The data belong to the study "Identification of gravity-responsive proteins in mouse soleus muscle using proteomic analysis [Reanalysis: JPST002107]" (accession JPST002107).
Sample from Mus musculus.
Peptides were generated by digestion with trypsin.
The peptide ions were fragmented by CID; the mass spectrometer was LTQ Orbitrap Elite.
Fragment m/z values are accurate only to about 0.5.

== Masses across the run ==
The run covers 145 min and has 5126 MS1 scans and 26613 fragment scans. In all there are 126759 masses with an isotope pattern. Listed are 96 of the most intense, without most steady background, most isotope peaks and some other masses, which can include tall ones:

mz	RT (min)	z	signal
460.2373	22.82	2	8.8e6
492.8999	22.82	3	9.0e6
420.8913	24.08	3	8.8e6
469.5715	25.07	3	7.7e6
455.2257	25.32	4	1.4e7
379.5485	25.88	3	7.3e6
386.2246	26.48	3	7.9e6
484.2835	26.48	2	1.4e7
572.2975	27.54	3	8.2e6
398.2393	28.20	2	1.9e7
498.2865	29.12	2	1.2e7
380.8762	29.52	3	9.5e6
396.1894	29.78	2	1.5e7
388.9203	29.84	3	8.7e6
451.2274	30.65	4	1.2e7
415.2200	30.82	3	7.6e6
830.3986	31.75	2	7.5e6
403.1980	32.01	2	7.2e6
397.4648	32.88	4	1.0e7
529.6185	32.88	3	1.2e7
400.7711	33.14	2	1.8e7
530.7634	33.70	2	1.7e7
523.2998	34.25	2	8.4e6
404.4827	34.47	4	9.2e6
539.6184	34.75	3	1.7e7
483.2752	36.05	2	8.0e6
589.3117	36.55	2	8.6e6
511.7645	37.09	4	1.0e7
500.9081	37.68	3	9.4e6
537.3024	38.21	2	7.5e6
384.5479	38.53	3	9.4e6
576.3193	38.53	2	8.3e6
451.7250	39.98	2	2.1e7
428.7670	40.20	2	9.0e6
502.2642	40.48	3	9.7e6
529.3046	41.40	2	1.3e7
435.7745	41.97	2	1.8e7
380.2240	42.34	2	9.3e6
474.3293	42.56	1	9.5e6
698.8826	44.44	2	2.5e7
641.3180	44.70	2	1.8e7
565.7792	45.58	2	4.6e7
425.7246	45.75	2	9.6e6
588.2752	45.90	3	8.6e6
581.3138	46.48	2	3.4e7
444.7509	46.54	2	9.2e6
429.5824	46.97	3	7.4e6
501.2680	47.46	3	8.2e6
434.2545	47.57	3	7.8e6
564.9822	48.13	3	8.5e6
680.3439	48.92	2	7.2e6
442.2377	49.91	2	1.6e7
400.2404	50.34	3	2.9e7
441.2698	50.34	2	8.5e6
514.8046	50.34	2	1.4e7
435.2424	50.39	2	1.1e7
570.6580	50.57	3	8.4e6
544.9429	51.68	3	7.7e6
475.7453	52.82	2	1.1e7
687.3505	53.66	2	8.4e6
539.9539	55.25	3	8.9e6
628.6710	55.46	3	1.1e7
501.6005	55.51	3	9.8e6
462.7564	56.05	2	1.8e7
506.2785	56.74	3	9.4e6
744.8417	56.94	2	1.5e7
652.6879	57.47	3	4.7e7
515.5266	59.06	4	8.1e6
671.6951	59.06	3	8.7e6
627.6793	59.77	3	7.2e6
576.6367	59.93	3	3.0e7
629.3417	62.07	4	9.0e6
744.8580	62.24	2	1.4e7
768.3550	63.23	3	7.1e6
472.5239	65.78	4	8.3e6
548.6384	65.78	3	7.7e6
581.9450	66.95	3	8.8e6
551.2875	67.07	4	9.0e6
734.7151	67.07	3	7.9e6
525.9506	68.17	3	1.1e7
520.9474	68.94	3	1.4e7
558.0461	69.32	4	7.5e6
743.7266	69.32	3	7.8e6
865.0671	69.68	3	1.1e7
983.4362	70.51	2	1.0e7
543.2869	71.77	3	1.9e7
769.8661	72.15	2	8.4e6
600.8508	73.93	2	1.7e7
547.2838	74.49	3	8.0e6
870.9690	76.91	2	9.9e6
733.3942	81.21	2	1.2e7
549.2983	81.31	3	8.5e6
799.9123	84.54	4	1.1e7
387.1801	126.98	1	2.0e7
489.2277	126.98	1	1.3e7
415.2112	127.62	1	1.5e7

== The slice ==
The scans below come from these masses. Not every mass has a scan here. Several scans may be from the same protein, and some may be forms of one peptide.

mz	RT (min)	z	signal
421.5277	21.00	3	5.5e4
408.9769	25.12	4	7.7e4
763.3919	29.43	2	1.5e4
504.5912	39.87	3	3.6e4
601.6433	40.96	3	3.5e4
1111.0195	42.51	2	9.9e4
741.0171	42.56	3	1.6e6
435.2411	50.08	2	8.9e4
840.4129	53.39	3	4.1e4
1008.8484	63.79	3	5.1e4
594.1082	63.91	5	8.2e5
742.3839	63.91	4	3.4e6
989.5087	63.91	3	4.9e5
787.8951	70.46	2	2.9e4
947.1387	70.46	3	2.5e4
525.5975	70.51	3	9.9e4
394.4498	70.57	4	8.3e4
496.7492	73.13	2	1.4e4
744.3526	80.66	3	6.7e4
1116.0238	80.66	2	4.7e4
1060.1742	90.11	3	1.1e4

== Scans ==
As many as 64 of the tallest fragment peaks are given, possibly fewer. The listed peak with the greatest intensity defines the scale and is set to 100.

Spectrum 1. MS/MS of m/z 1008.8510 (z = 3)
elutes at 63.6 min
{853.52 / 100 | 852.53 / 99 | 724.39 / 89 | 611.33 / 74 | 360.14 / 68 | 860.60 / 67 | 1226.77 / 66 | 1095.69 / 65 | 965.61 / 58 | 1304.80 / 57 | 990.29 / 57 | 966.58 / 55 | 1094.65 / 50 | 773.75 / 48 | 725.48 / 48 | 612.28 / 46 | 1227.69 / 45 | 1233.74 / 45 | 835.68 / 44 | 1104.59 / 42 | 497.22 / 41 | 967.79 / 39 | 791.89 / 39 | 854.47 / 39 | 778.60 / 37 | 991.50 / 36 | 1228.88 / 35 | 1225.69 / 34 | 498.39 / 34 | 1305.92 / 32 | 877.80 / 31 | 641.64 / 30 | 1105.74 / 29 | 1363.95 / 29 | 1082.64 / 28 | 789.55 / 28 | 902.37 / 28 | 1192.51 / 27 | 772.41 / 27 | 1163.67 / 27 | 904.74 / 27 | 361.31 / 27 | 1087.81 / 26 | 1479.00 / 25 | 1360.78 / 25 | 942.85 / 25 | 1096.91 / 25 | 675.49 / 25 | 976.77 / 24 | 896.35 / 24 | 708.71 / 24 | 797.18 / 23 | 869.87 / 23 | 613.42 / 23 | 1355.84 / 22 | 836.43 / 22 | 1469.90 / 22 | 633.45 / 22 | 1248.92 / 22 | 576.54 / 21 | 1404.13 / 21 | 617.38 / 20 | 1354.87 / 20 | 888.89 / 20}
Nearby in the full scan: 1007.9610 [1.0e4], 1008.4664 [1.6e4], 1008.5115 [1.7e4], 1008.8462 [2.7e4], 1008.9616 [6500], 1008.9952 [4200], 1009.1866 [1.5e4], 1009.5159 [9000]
Marked peaks: y5 = 576.54, y6 +V = 675.49, y8 +DK[Carboxymethyl] = 976.77, y13++ = 773.75, y20++ = 1192.51, y24+++ = 942.85, b7 = 778.60, b15++ = 860.60, b16++ +A = 896.35, b19++ +EED = 1082.64, y15++ or b23+++ = 888.89
Candidate: KALQEAHQQTLDDLQAEEDK[Carboxymethyl]VNTLTK (prob. 70%)
Source protein: Myosin-1 (Myh1, Q5SX40) (or a close relative), if the peptide is right

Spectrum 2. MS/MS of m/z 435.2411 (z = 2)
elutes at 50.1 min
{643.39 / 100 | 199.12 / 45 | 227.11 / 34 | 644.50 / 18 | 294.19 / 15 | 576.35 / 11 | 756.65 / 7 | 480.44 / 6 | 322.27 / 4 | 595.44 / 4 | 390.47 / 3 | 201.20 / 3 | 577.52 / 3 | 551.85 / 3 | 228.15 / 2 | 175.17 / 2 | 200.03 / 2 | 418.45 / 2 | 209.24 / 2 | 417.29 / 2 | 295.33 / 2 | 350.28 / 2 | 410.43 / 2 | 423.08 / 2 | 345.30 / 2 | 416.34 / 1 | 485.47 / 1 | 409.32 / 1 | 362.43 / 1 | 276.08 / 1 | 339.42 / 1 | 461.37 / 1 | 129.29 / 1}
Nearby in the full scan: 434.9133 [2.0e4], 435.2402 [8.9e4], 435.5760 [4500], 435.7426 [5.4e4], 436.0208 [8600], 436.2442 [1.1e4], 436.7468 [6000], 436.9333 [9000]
Marked peaks: y2 +FK = 294.19, y4 +AD = 480.44, y5 +Y = 643.39, y5++ = 322.27, y6 +L = 756.65, b2 +IL = 227.11, b3 +Y = 390.47, b5 +AD = 576.35, a2 = 199.12, b5 isotope = 577.52, y5 isotope = 644.50
Candidate: ILYADFK (prob. 99%)
Source protein: Myosin-1 (Myh1, Q5SX40) (or a close relative)

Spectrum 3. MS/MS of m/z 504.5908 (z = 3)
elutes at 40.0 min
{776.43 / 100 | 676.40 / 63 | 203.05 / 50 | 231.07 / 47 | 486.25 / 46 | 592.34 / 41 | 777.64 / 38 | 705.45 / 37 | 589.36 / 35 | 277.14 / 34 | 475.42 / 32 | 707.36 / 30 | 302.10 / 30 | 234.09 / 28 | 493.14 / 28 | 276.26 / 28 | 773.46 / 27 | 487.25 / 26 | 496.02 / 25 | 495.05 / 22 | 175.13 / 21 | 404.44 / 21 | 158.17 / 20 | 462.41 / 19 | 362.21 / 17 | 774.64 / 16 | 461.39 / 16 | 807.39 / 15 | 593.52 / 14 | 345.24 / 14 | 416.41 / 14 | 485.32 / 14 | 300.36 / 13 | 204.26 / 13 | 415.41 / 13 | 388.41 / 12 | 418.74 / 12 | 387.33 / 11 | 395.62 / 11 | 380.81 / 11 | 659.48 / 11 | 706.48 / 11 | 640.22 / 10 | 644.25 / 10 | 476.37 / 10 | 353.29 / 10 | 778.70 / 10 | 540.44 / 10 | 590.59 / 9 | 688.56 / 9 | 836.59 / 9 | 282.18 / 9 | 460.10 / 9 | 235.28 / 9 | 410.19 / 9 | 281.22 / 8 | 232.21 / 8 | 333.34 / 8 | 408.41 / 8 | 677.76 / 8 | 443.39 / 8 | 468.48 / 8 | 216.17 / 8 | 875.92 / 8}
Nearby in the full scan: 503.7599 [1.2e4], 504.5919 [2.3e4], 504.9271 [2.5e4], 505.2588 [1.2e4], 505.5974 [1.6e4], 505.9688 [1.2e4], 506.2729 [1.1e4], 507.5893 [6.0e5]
Marked peaks: y2 +SK = 234.09, y3 +Q = 362.21, y4 +L = 475.42, y5 +N = 589.36, y6 +S = 676.40, y7 +M = 807.39, y7++ = 404.44, b5 = 705.45, b5++ = 353.29, b6++ +M = 418.74, b7++ +S = 462.41, y2-H2O = 216.17, y3-NH3 = 345.24, b2-H2O = 282.18, y4 isotope = 476.37, b5 isotope = 706.48
Candidate: K[Carbamyl]KEFEMSNLQSK (prob. 50%); KK[Carbamyl]EFEMSNLQSK (prob. 25%); [Carbamyl]-KKEFEMSNLQSK (prob. 15%)
Source protein: Myosin-1 (Myh1, Q5SX40) (or a close relative)

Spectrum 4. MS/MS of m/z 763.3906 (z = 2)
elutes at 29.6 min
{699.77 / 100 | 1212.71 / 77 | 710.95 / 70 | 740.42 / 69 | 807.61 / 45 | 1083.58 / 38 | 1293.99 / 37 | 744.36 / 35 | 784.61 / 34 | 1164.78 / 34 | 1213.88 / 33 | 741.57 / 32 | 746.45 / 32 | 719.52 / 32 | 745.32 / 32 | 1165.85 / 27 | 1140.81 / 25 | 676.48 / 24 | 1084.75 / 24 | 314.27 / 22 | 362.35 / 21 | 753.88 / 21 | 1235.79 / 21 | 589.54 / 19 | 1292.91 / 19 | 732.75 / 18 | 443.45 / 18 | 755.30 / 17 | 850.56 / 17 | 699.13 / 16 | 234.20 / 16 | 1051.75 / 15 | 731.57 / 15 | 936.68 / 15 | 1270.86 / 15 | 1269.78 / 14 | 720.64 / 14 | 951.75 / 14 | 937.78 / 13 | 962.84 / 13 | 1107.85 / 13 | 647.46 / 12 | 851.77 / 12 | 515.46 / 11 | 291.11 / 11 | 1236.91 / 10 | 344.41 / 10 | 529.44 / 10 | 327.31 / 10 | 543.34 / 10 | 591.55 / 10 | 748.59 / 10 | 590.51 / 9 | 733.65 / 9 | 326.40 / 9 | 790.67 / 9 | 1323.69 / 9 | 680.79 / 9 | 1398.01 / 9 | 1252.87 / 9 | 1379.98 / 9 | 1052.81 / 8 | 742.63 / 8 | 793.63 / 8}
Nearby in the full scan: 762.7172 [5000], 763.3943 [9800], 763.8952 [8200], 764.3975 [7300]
Marked peaks: y2 +SK = 234.20, y3 +Q = 362.35, y5 +NL = 589.54, y6 +S = 676.48, y7 +M = 807.61, y8 +E = 936.68, y9 +F = 1083.58, y10 +E = 1212.71, y11 +K[Carbamidomethyl] = 1398.01, y11++ = 699.77, b2 +KK[Carbamidomethyl] = 314.27, b3 +E = 443.45, b5 +FE = 719.52, b6 +M = 850.56, b8 +SN = 1051.75, b9 +L = 1164.78, b10 +Q = 1292.91, y3-H2O = 344.41, b5 isotope = 720.64, b8 isotope = 1052.81, y9 isotope = 1084.75, b9 isotope = 1165.85, y10 isotope = 1213.88
Candidate: KK[Carbamidomethyl]EFEMSNLQSK (prob. 60%); [Carbamidomethyl]-KKEFEMSNLQSK (prob. 10%)
Source protein: Myosin-1 (Myh1, Q5SX40) (or a close relative), if the peptide is right

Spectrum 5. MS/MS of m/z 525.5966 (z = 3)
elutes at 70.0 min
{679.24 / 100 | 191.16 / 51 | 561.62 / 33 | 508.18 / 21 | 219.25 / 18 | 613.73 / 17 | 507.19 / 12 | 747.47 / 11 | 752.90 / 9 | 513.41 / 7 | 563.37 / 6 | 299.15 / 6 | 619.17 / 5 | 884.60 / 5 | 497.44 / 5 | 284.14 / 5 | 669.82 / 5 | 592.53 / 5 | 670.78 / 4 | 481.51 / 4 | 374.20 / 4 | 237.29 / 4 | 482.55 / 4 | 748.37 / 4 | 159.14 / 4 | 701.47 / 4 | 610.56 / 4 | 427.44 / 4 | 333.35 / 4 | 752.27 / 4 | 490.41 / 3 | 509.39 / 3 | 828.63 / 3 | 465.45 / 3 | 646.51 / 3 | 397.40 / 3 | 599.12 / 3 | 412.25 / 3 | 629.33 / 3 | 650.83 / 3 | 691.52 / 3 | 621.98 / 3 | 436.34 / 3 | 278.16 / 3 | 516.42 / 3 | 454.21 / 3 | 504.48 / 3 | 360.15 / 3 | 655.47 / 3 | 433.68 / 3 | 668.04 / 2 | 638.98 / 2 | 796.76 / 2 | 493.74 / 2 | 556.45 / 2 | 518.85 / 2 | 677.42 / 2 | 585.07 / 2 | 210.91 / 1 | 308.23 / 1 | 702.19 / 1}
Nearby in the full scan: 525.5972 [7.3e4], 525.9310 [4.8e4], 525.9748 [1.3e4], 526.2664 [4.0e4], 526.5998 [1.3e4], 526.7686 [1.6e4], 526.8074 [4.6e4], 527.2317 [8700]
Marked peaks: y4 = 561.62, y5 +W = 747.47, y6 +H = 884.60, y7++ +K = 507.19, y9++ +NV = 613.73, y10++ +M = 679.24, b2 +AF = 219.25, b5 +MNV = 563.37, b6 +K = 691.52, b7 +H = 828.63, b8++ +W = 508.18, a2 = 191.16, immonium W = 159.14, y5 isotope = 748.37
Candidate: AFMNVKHWPWMK (prob. 99%)
Source protein: Myosin-1 (Myh1, Q5SX40) (or a close relative)

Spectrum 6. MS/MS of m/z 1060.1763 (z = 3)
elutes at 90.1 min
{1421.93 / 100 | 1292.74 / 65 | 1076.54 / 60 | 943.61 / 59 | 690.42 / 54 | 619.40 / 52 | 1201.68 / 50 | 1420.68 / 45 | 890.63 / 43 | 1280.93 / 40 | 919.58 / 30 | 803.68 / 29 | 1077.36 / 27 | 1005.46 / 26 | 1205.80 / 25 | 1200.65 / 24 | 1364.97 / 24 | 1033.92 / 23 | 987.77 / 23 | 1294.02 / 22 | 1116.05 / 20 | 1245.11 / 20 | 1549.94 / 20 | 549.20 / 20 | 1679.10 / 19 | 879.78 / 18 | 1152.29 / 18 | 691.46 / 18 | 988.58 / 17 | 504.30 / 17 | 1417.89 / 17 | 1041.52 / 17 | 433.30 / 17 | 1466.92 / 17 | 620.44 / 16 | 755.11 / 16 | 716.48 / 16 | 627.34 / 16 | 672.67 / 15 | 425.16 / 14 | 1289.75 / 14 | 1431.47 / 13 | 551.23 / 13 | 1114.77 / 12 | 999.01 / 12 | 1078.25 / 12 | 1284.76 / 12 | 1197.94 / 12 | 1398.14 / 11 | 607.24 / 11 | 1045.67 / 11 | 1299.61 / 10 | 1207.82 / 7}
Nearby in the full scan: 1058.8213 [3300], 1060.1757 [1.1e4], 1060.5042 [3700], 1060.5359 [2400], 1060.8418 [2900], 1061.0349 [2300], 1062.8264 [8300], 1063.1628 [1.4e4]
Marked peaks: y3 +EER = 433.30, y4 +A = 504.30, y5 +D = 619.40, y7 +LA = 803.68, y8 +S = 890.63, y9 +D = 1005.46, y10 +A = 1076.54, y11 +E = 1205.80, y12 +S = 1292.74, y13 +Q = 1420.68, y20++ = 1116.05, b11 = 1289.75, b12 +Q = 1417.89, b15++ +LQV = 879.78, b16++ +Q = 943.61, y25-H2O++ = 1421.93, a8 = 919.58, y6 or b6 = 690.42, y5 isotope = 620.44, y10 isotope = 1077.36
Candidate: M[Oxidation]VALMQEKNDLQLQVQSEADSLADAEER selected as M+1 (prob. 75%)
Source protein: Myosin-1 (Myh1, Q5SX40), if the peptide is right

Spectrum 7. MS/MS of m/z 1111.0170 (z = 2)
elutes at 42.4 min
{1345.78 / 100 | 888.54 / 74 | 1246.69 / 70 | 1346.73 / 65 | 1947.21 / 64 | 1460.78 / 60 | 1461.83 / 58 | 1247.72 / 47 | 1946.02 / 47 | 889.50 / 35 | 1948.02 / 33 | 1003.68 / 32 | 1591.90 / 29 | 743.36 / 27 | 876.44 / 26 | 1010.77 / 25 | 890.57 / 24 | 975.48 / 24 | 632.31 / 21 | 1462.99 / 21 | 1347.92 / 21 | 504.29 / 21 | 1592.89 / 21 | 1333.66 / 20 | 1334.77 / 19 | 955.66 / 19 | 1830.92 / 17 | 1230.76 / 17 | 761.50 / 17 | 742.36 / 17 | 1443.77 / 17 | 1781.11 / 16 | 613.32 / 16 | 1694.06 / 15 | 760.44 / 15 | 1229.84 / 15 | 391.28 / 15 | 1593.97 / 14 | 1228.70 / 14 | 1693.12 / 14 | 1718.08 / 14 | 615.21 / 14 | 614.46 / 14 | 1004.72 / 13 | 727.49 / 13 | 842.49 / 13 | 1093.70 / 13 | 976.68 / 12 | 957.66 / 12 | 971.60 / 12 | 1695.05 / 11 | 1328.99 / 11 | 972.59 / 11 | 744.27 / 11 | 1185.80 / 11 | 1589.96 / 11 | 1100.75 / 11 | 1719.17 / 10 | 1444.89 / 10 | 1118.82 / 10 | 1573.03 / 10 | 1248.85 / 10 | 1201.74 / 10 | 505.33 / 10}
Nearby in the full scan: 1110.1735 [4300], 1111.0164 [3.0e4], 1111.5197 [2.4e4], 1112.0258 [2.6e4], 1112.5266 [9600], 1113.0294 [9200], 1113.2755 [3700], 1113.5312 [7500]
Marked peaks: y3 +DEK = 391.28, y4 +L = 504.29, y5 +Q = 632.31, y6 +Q = 760.44, y7 +K = 888.54, y8 +D = 1003.68, y10 +EN = 1246.69, y11 +V = 1345.78, y12 +D = 1460.78, y13 +M = 1591.90, b7 = 761.50, b8 +D = 876.44, b9 +V = 975.48, b12 +END = 1333.66, b14 +KQ = 1589.96, b15 +Q = 1718.08, b16 +L = 1830.92, b17 +D = 1946.02, y10-H2O = 1228.70, b6-NH3 = 613.32, b9-H2O = 957.66, b11-NH3 = 1201.74, b7-H2O or y6-NH3 = 743.36, b13-H2O or y12-NH3 = 1443.77, y7 isotope = 889.50, y8 isotope = 1004.72, y10 isotope = 1247.72, b12 isotope = 1334.77, y11 isotope = 1346.73, y13 isotope = 1592.89, b15 isotope = 1719.17, b17 isotope = 1947.21
Candidate: LAQESTMDVENDKQQLDEK (prob. 99%)
Source protein: Myosin-1 (Myh1, Q5SX40)

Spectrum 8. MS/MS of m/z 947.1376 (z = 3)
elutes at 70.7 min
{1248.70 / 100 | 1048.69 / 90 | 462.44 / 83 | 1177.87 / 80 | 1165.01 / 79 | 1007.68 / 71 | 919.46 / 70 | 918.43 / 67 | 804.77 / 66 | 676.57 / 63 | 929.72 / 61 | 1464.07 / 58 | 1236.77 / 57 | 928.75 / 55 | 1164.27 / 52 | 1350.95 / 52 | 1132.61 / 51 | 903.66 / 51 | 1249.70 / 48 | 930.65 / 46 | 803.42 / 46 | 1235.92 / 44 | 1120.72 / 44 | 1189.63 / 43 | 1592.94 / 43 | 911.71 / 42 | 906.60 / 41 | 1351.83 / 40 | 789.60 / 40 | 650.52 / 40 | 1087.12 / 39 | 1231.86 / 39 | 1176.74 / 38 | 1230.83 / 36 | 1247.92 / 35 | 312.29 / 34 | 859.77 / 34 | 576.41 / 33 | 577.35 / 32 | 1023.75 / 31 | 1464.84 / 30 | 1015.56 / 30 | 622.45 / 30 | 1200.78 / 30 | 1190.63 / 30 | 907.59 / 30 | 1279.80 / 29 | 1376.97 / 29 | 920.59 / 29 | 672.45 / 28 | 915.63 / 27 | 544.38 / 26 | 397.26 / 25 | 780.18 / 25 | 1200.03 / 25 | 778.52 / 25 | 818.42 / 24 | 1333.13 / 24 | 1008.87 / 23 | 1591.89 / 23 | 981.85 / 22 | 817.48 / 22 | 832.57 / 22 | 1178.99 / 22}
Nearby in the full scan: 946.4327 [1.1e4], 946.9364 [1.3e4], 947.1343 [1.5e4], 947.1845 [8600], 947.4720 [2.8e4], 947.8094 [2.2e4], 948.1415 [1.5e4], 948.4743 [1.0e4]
Marked peaks: y4 = 462.44, y6 +VN[Deamidated] = 676.57, y7 +K = 804.77, y8 +D = 919.46, y9 +E = 1048.69, y10 +E = 1177.87, y11 +A = 1248.70, y12 +Q = 1376.97, y20++ = 1164.27, y21++ +A = 1200.03, b6 = 650.52, b7 +Q = 778.52, b8 +Q = 906.60, b9 +T = 1007.68, b10 +L = 1120.72, b11 +D = 1235.92, b12 +D = 1350.95, b13 +L = 1464.07, b14 +Q = 1591.89, b21++ = 1189.63, b8 isotope = 907.59, y8 isotope = 920.59, b9 isotope = 1008.87, y10 isotope = 1178.99, y11 isotope = 1249.70, b12 isotope = 1351.83
Candidate: ALQEAHQQTLDDLQAEEDKVN[Deamidated]TLTK (prob. 45%); ALQEAHQQ[Deamidated]TLDDLQAEEDKVNTLTK (prob. 30%); ALQEAHQ[Deamidated]QTLDDLQAEEDKVNTLTK (prob. 10%)
Source protein: Myosin-1 (Myh1, Q5SX40) (or a close relative)

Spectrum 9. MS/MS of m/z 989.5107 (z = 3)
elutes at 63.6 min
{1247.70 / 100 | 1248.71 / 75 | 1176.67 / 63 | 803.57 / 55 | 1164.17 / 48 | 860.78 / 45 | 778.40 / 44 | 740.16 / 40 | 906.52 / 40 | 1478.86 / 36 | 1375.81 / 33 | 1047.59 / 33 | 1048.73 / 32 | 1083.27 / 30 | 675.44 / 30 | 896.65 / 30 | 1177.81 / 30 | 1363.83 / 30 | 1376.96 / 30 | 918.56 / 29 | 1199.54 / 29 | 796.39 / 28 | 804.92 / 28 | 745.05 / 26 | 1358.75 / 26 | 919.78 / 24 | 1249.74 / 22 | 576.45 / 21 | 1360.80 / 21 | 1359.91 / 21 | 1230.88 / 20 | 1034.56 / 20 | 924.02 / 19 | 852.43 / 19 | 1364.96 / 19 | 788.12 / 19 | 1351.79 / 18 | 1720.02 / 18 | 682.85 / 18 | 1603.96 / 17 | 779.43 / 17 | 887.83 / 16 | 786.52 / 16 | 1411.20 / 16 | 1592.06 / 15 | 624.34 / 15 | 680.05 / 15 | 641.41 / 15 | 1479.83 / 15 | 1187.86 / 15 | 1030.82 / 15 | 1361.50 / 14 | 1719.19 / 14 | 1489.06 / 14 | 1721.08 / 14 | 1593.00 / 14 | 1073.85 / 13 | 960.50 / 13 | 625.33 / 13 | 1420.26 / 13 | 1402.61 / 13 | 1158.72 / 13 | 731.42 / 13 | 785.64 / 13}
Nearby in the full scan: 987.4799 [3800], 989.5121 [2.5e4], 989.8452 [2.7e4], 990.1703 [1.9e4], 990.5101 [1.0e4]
Marked peaks: y5 = 576.45, y6 +V = 675.44, y7 +K = 803.57, y8 +D = 918.56, y9 +E = 1047.59, y10 +E = 1176.67, y11 +A = 1247.70, y12 +Q = 1375.81, y13++ +L = 745.05, y14 +D = 1603.96, y21++ = 1199.54, b6 = 641.41, b7 +H = 778.40, b8 +Q = 906.52, b9 +Q = 1034.56, b12 +TLD = 1363.83, b13 +D = 1478.86, b13++ = 740.16, b14++ +L = 796.39, b15 +Q = 1720.02, b15++ = 860.78, b17++ +AE = 960.50, y7-NH3 = 786.52, y12-NH3 = 1358.75, b6-NH3 or y11++ = 624.34, b7 isotope = 779.43, y10 isotope = 1177.81, y12-NH3 isotope = 1359.91, b12 isotope = 1364.96, y12 isotope = 1376.96, b13 isotope = 1479.83, b15 isotope = 1721.08
Candidate: KALQEAHQQTLDDLQAEEDKVNTLTK (prob. 99%)
Source protein: Myosin-1 (Myh1, Q5SX40) (or a close relative)

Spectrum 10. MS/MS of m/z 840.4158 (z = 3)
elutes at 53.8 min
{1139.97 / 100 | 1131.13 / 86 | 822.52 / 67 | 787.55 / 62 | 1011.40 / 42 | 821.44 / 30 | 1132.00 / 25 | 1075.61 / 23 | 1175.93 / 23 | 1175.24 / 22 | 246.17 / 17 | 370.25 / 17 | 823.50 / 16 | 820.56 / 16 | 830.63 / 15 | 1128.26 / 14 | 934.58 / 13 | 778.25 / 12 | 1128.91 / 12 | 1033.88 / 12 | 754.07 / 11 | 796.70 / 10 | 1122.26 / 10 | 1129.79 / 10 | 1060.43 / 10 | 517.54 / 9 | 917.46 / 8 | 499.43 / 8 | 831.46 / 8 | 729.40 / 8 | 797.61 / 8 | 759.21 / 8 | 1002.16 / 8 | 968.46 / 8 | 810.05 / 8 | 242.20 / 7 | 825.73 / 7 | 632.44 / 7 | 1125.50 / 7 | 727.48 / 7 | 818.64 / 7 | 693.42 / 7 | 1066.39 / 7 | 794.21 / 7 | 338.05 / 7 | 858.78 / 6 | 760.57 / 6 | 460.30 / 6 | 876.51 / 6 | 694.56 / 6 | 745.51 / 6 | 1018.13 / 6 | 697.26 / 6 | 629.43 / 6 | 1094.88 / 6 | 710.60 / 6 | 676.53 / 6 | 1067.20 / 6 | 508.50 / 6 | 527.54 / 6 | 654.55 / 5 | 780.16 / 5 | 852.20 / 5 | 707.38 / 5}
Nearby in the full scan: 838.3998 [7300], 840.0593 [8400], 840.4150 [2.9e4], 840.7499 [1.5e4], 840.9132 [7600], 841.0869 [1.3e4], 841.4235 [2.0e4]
Marked peaks: y4 = 517.54, y5 +D = 632.44, y6 +L = 745.51, y13++ = 794.21, y15++ +MD = 917.46, y17++ +ST = 1011.40, y18++ +E = 1075.61, y19++ +Q = 1139.97, y20++ +A = 1175.24, b3 +[Carbamidomethyl]-LAQ = 370.25, y6-H2O = 727.48, b11-H2O++ = 629.43, b4 or y4-H2O = 499.43, b19+++ or y19-H2O+++ = 754.07
Candidate: [Carbamidomethyl]-LAQESTMDVENDKQQLDEKLK (prob. 85%)
Source protein: Myosin-1 (Myh1, Q5SX40)

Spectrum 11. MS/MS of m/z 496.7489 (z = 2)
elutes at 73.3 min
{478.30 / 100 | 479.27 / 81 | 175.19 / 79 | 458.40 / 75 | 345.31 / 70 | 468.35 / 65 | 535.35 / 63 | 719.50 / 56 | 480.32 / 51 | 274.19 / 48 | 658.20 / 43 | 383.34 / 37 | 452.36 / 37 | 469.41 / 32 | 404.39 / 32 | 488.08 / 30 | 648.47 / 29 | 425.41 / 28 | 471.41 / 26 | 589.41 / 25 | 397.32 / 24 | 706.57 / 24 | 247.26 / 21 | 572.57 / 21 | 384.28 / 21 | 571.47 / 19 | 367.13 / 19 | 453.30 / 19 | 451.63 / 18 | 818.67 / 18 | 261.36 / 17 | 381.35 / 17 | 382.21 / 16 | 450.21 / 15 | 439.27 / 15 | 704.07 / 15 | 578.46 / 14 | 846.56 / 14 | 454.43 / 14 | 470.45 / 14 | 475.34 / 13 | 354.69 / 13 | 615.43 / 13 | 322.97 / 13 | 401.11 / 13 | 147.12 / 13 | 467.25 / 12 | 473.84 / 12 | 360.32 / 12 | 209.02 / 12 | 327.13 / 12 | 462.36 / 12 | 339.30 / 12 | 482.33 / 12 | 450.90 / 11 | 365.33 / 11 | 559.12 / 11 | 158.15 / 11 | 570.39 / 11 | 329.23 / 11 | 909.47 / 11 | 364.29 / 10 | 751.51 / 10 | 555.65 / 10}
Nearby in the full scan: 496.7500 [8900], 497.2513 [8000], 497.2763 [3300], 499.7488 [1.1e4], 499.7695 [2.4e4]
Marked peaks: y3 +QEK = 404.39, y4 +M = 535.35, y5 +L = 648.47, y6 +A = 719.50, y6++ = 360.32, y7 +V = 818.67, b1 +[Carbamyl]-M = 175.19, b2 +V = 274.19, b3 +A = 345.31, b4 +L = 458.40, b5 +M = 589.41, b7 +QE = 846.56, b5-H2O = 571.47, a1 or y1 = 147.12, p-H2O++ = 488.08
Candidate: [Carbamyl]-MVALMQEK (prob. 70%)
Source protein: Myosin-1 (Myh1, Q5SX40) (or a close relative), if the peptide is right

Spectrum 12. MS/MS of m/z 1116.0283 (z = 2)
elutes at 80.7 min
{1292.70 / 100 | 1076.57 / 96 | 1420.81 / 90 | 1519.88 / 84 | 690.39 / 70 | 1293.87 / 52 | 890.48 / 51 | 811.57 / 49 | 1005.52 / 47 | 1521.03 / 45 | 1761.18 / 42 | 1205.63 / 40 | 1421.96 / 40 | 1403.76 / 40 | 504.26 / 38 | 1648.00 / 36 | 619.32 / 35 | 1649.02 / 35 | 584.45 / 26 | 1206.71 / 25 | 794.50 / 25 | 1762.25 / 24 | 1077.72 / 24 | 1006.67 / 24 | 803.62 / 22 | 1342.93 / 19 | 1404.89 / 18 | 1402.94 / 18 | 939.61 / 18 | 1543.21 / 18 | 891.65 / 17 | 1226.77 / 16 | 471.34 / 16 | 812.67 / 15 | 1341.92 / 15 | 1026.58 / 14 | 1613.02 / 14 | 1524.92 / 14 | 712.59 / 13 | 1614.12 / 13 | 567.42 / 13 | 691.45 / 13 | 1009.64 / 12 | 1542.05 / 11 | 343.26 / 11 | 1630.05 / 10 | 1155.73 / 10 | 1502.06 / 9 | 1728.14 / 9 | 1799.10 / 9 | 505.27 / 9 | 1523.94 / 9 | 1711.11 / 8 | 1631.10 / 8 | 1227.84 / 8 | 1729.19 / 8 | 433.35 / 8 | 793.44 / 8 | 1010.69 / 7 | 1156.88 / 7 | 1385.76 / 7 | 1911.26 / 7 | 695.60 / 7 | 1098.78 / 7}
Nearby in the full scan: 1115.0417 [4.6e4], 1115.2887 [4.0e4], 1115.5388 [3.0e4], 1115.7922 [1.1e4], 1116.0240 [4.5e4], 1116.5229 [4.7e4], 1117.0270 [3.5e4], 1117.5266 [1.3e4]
Marked peaks: y3 +EER = 433.35, y4 +A = 504.26, y5 +D = 619.32, y6 +A = 690.39, y7 +L = 803.62, y8 +S = 890.48, y9 +D = 1005.52, y10 +A = 1076.57, y11 +E = 1205.63, y12 +S = 1292.70, y13 +Q = 1420.81, y14 +V = 1519.88, y15 +Q = 1648.00, y16 +L = 1761.18, b3 +NDL = 343.26, b4 +Q = 471.34, b5 +L = 584.45, b6 +Q = 712.59, b7 +V = 811.57, b8 +Q = 939.61, b9 +S = 1026.58, b10 +E = 1155.73, b11 +A = 1226.77, b12 +D = 1341.92, b14 +SL = 1542.05, b15 +A = 1613.02, b16 +D = 1728.14, b17 +A = 1799.10, b5-NH3 = 567.42, b6-NH3 = 695.60, b7-H2O = 793.44, b7-NH3 = 794.50, b9-NH3 = 1009.64, b14-H2O = 1523.94, b14-NH3 = 1524.92, y4 isotope = 505.27, y6 isotope = 691.45, b7 isotope = 812.67, y8 isotope = 891.65, y9 isotope = 1006.67, b9-NH3 isotope = 1010.69, y10 isotope = 1077.72, b10 isotope = 1156.88, y11 isotope = 1206.71, b11 isotope = 1227.84, y12 isotope = 1293.87, y13 isotope = 1421.96, y14 isotope = 1521.03, b15 isotope = 1614.12, y15 isotope = 1649.02, b16 isotope = 1729.19, y16 isotope = 1762.25
Candidate: NDLQLQVQSEADSLADAEER (prob. 99%)
Source protein: Myosin-1 (Myh1, Q5SX40) (or a close relative)

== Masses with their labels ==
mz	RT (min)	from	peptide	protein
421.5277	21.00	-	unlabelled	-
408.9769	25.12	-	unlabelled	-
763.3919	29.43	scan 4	KK[Carbamidomethyl]EFEMSNLQSK (uncertain)	Myh1 (or a close relative), if the peptide is right
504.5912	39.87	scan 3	K[Carbamyl]KEFEMSNLQSK (site uncertain)	Myh1 (or a close relative)
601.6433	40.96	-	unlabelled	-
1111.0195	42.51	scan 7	LAQESTMDVENDKQQLDEK	Myh1
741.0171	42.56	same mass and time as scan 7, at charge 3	LAQESTMDVENDKQQLDEK	Myh1
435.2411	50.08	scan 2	ILYADFK	Myh1 (or a close relative)
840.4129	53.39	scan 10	[Carbamidomethyl]-LAQESTMDVENDKQQLDEKLK	Myh1
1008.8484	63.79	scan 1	KALQEAHQQTLDDLQAEEDK[Carboxymethyl]VNTLTK (uncertain)	Myh1 (or a close relative), if the peptide is right
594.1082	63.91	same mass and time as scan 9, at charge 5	KALQEAHQQTLDDLQAEEDKVNTLTK	Myh1 (or a close relative)
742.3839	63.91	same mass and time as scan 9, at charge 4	KALQEAHQQTLDDLQAEEDKVNTLTK	Myh1 (or a close relative)
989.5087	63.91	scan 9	KALQEAHQQTLDDLQAEEDKVNTLTK	Myh1 (or a close relative)
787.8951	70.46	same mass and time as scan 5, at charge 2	AFMNVKHWPWMK	Myh1 (or a close relative)
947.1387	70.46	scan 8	ALQEAHQQTLDDLQAEEDKVN[Deamidated]TLTK (site uncertain)	Myh1 (or a close relative)
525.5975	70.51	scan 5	AFMNVKHWPWMK	Myh1 (or a close relative)
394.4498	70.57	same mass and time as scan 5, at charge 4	AFMNVKHWPWMK	Myh1 (or a close relative)
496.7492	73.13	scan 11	[Carbamyl]-MVALMQEK (uncertain)	Myh1 (or a close relative), if the peptide is right
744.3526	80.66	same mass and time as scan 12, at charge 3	NDLQLQVQSEADSLADAEER	Myh1 (or a close relative)
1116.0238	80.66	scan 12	NDLQLQVQSEADSLADAEER	Myh1 (or a close relative)
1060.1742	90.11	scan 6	M[Oxidation]VALMQEKNDLQLQVQSEADSLADAEER selected as M+1 (uncertain)	Myh1, if the peptide is right

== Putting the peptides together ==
- Scans 2, 3, 5, 7, 8, 9, 10 and 12: 8 peptides of Myosin-1 (Myh1, Q5SX40). These scans cover residues 720-726, 827-838, 892-911, 1004-1029 and 1068-1100 of its 1942 residues. 6 of the peptides could also come from a close relative. Scans 1, 4, 6 and 11 may belong here too.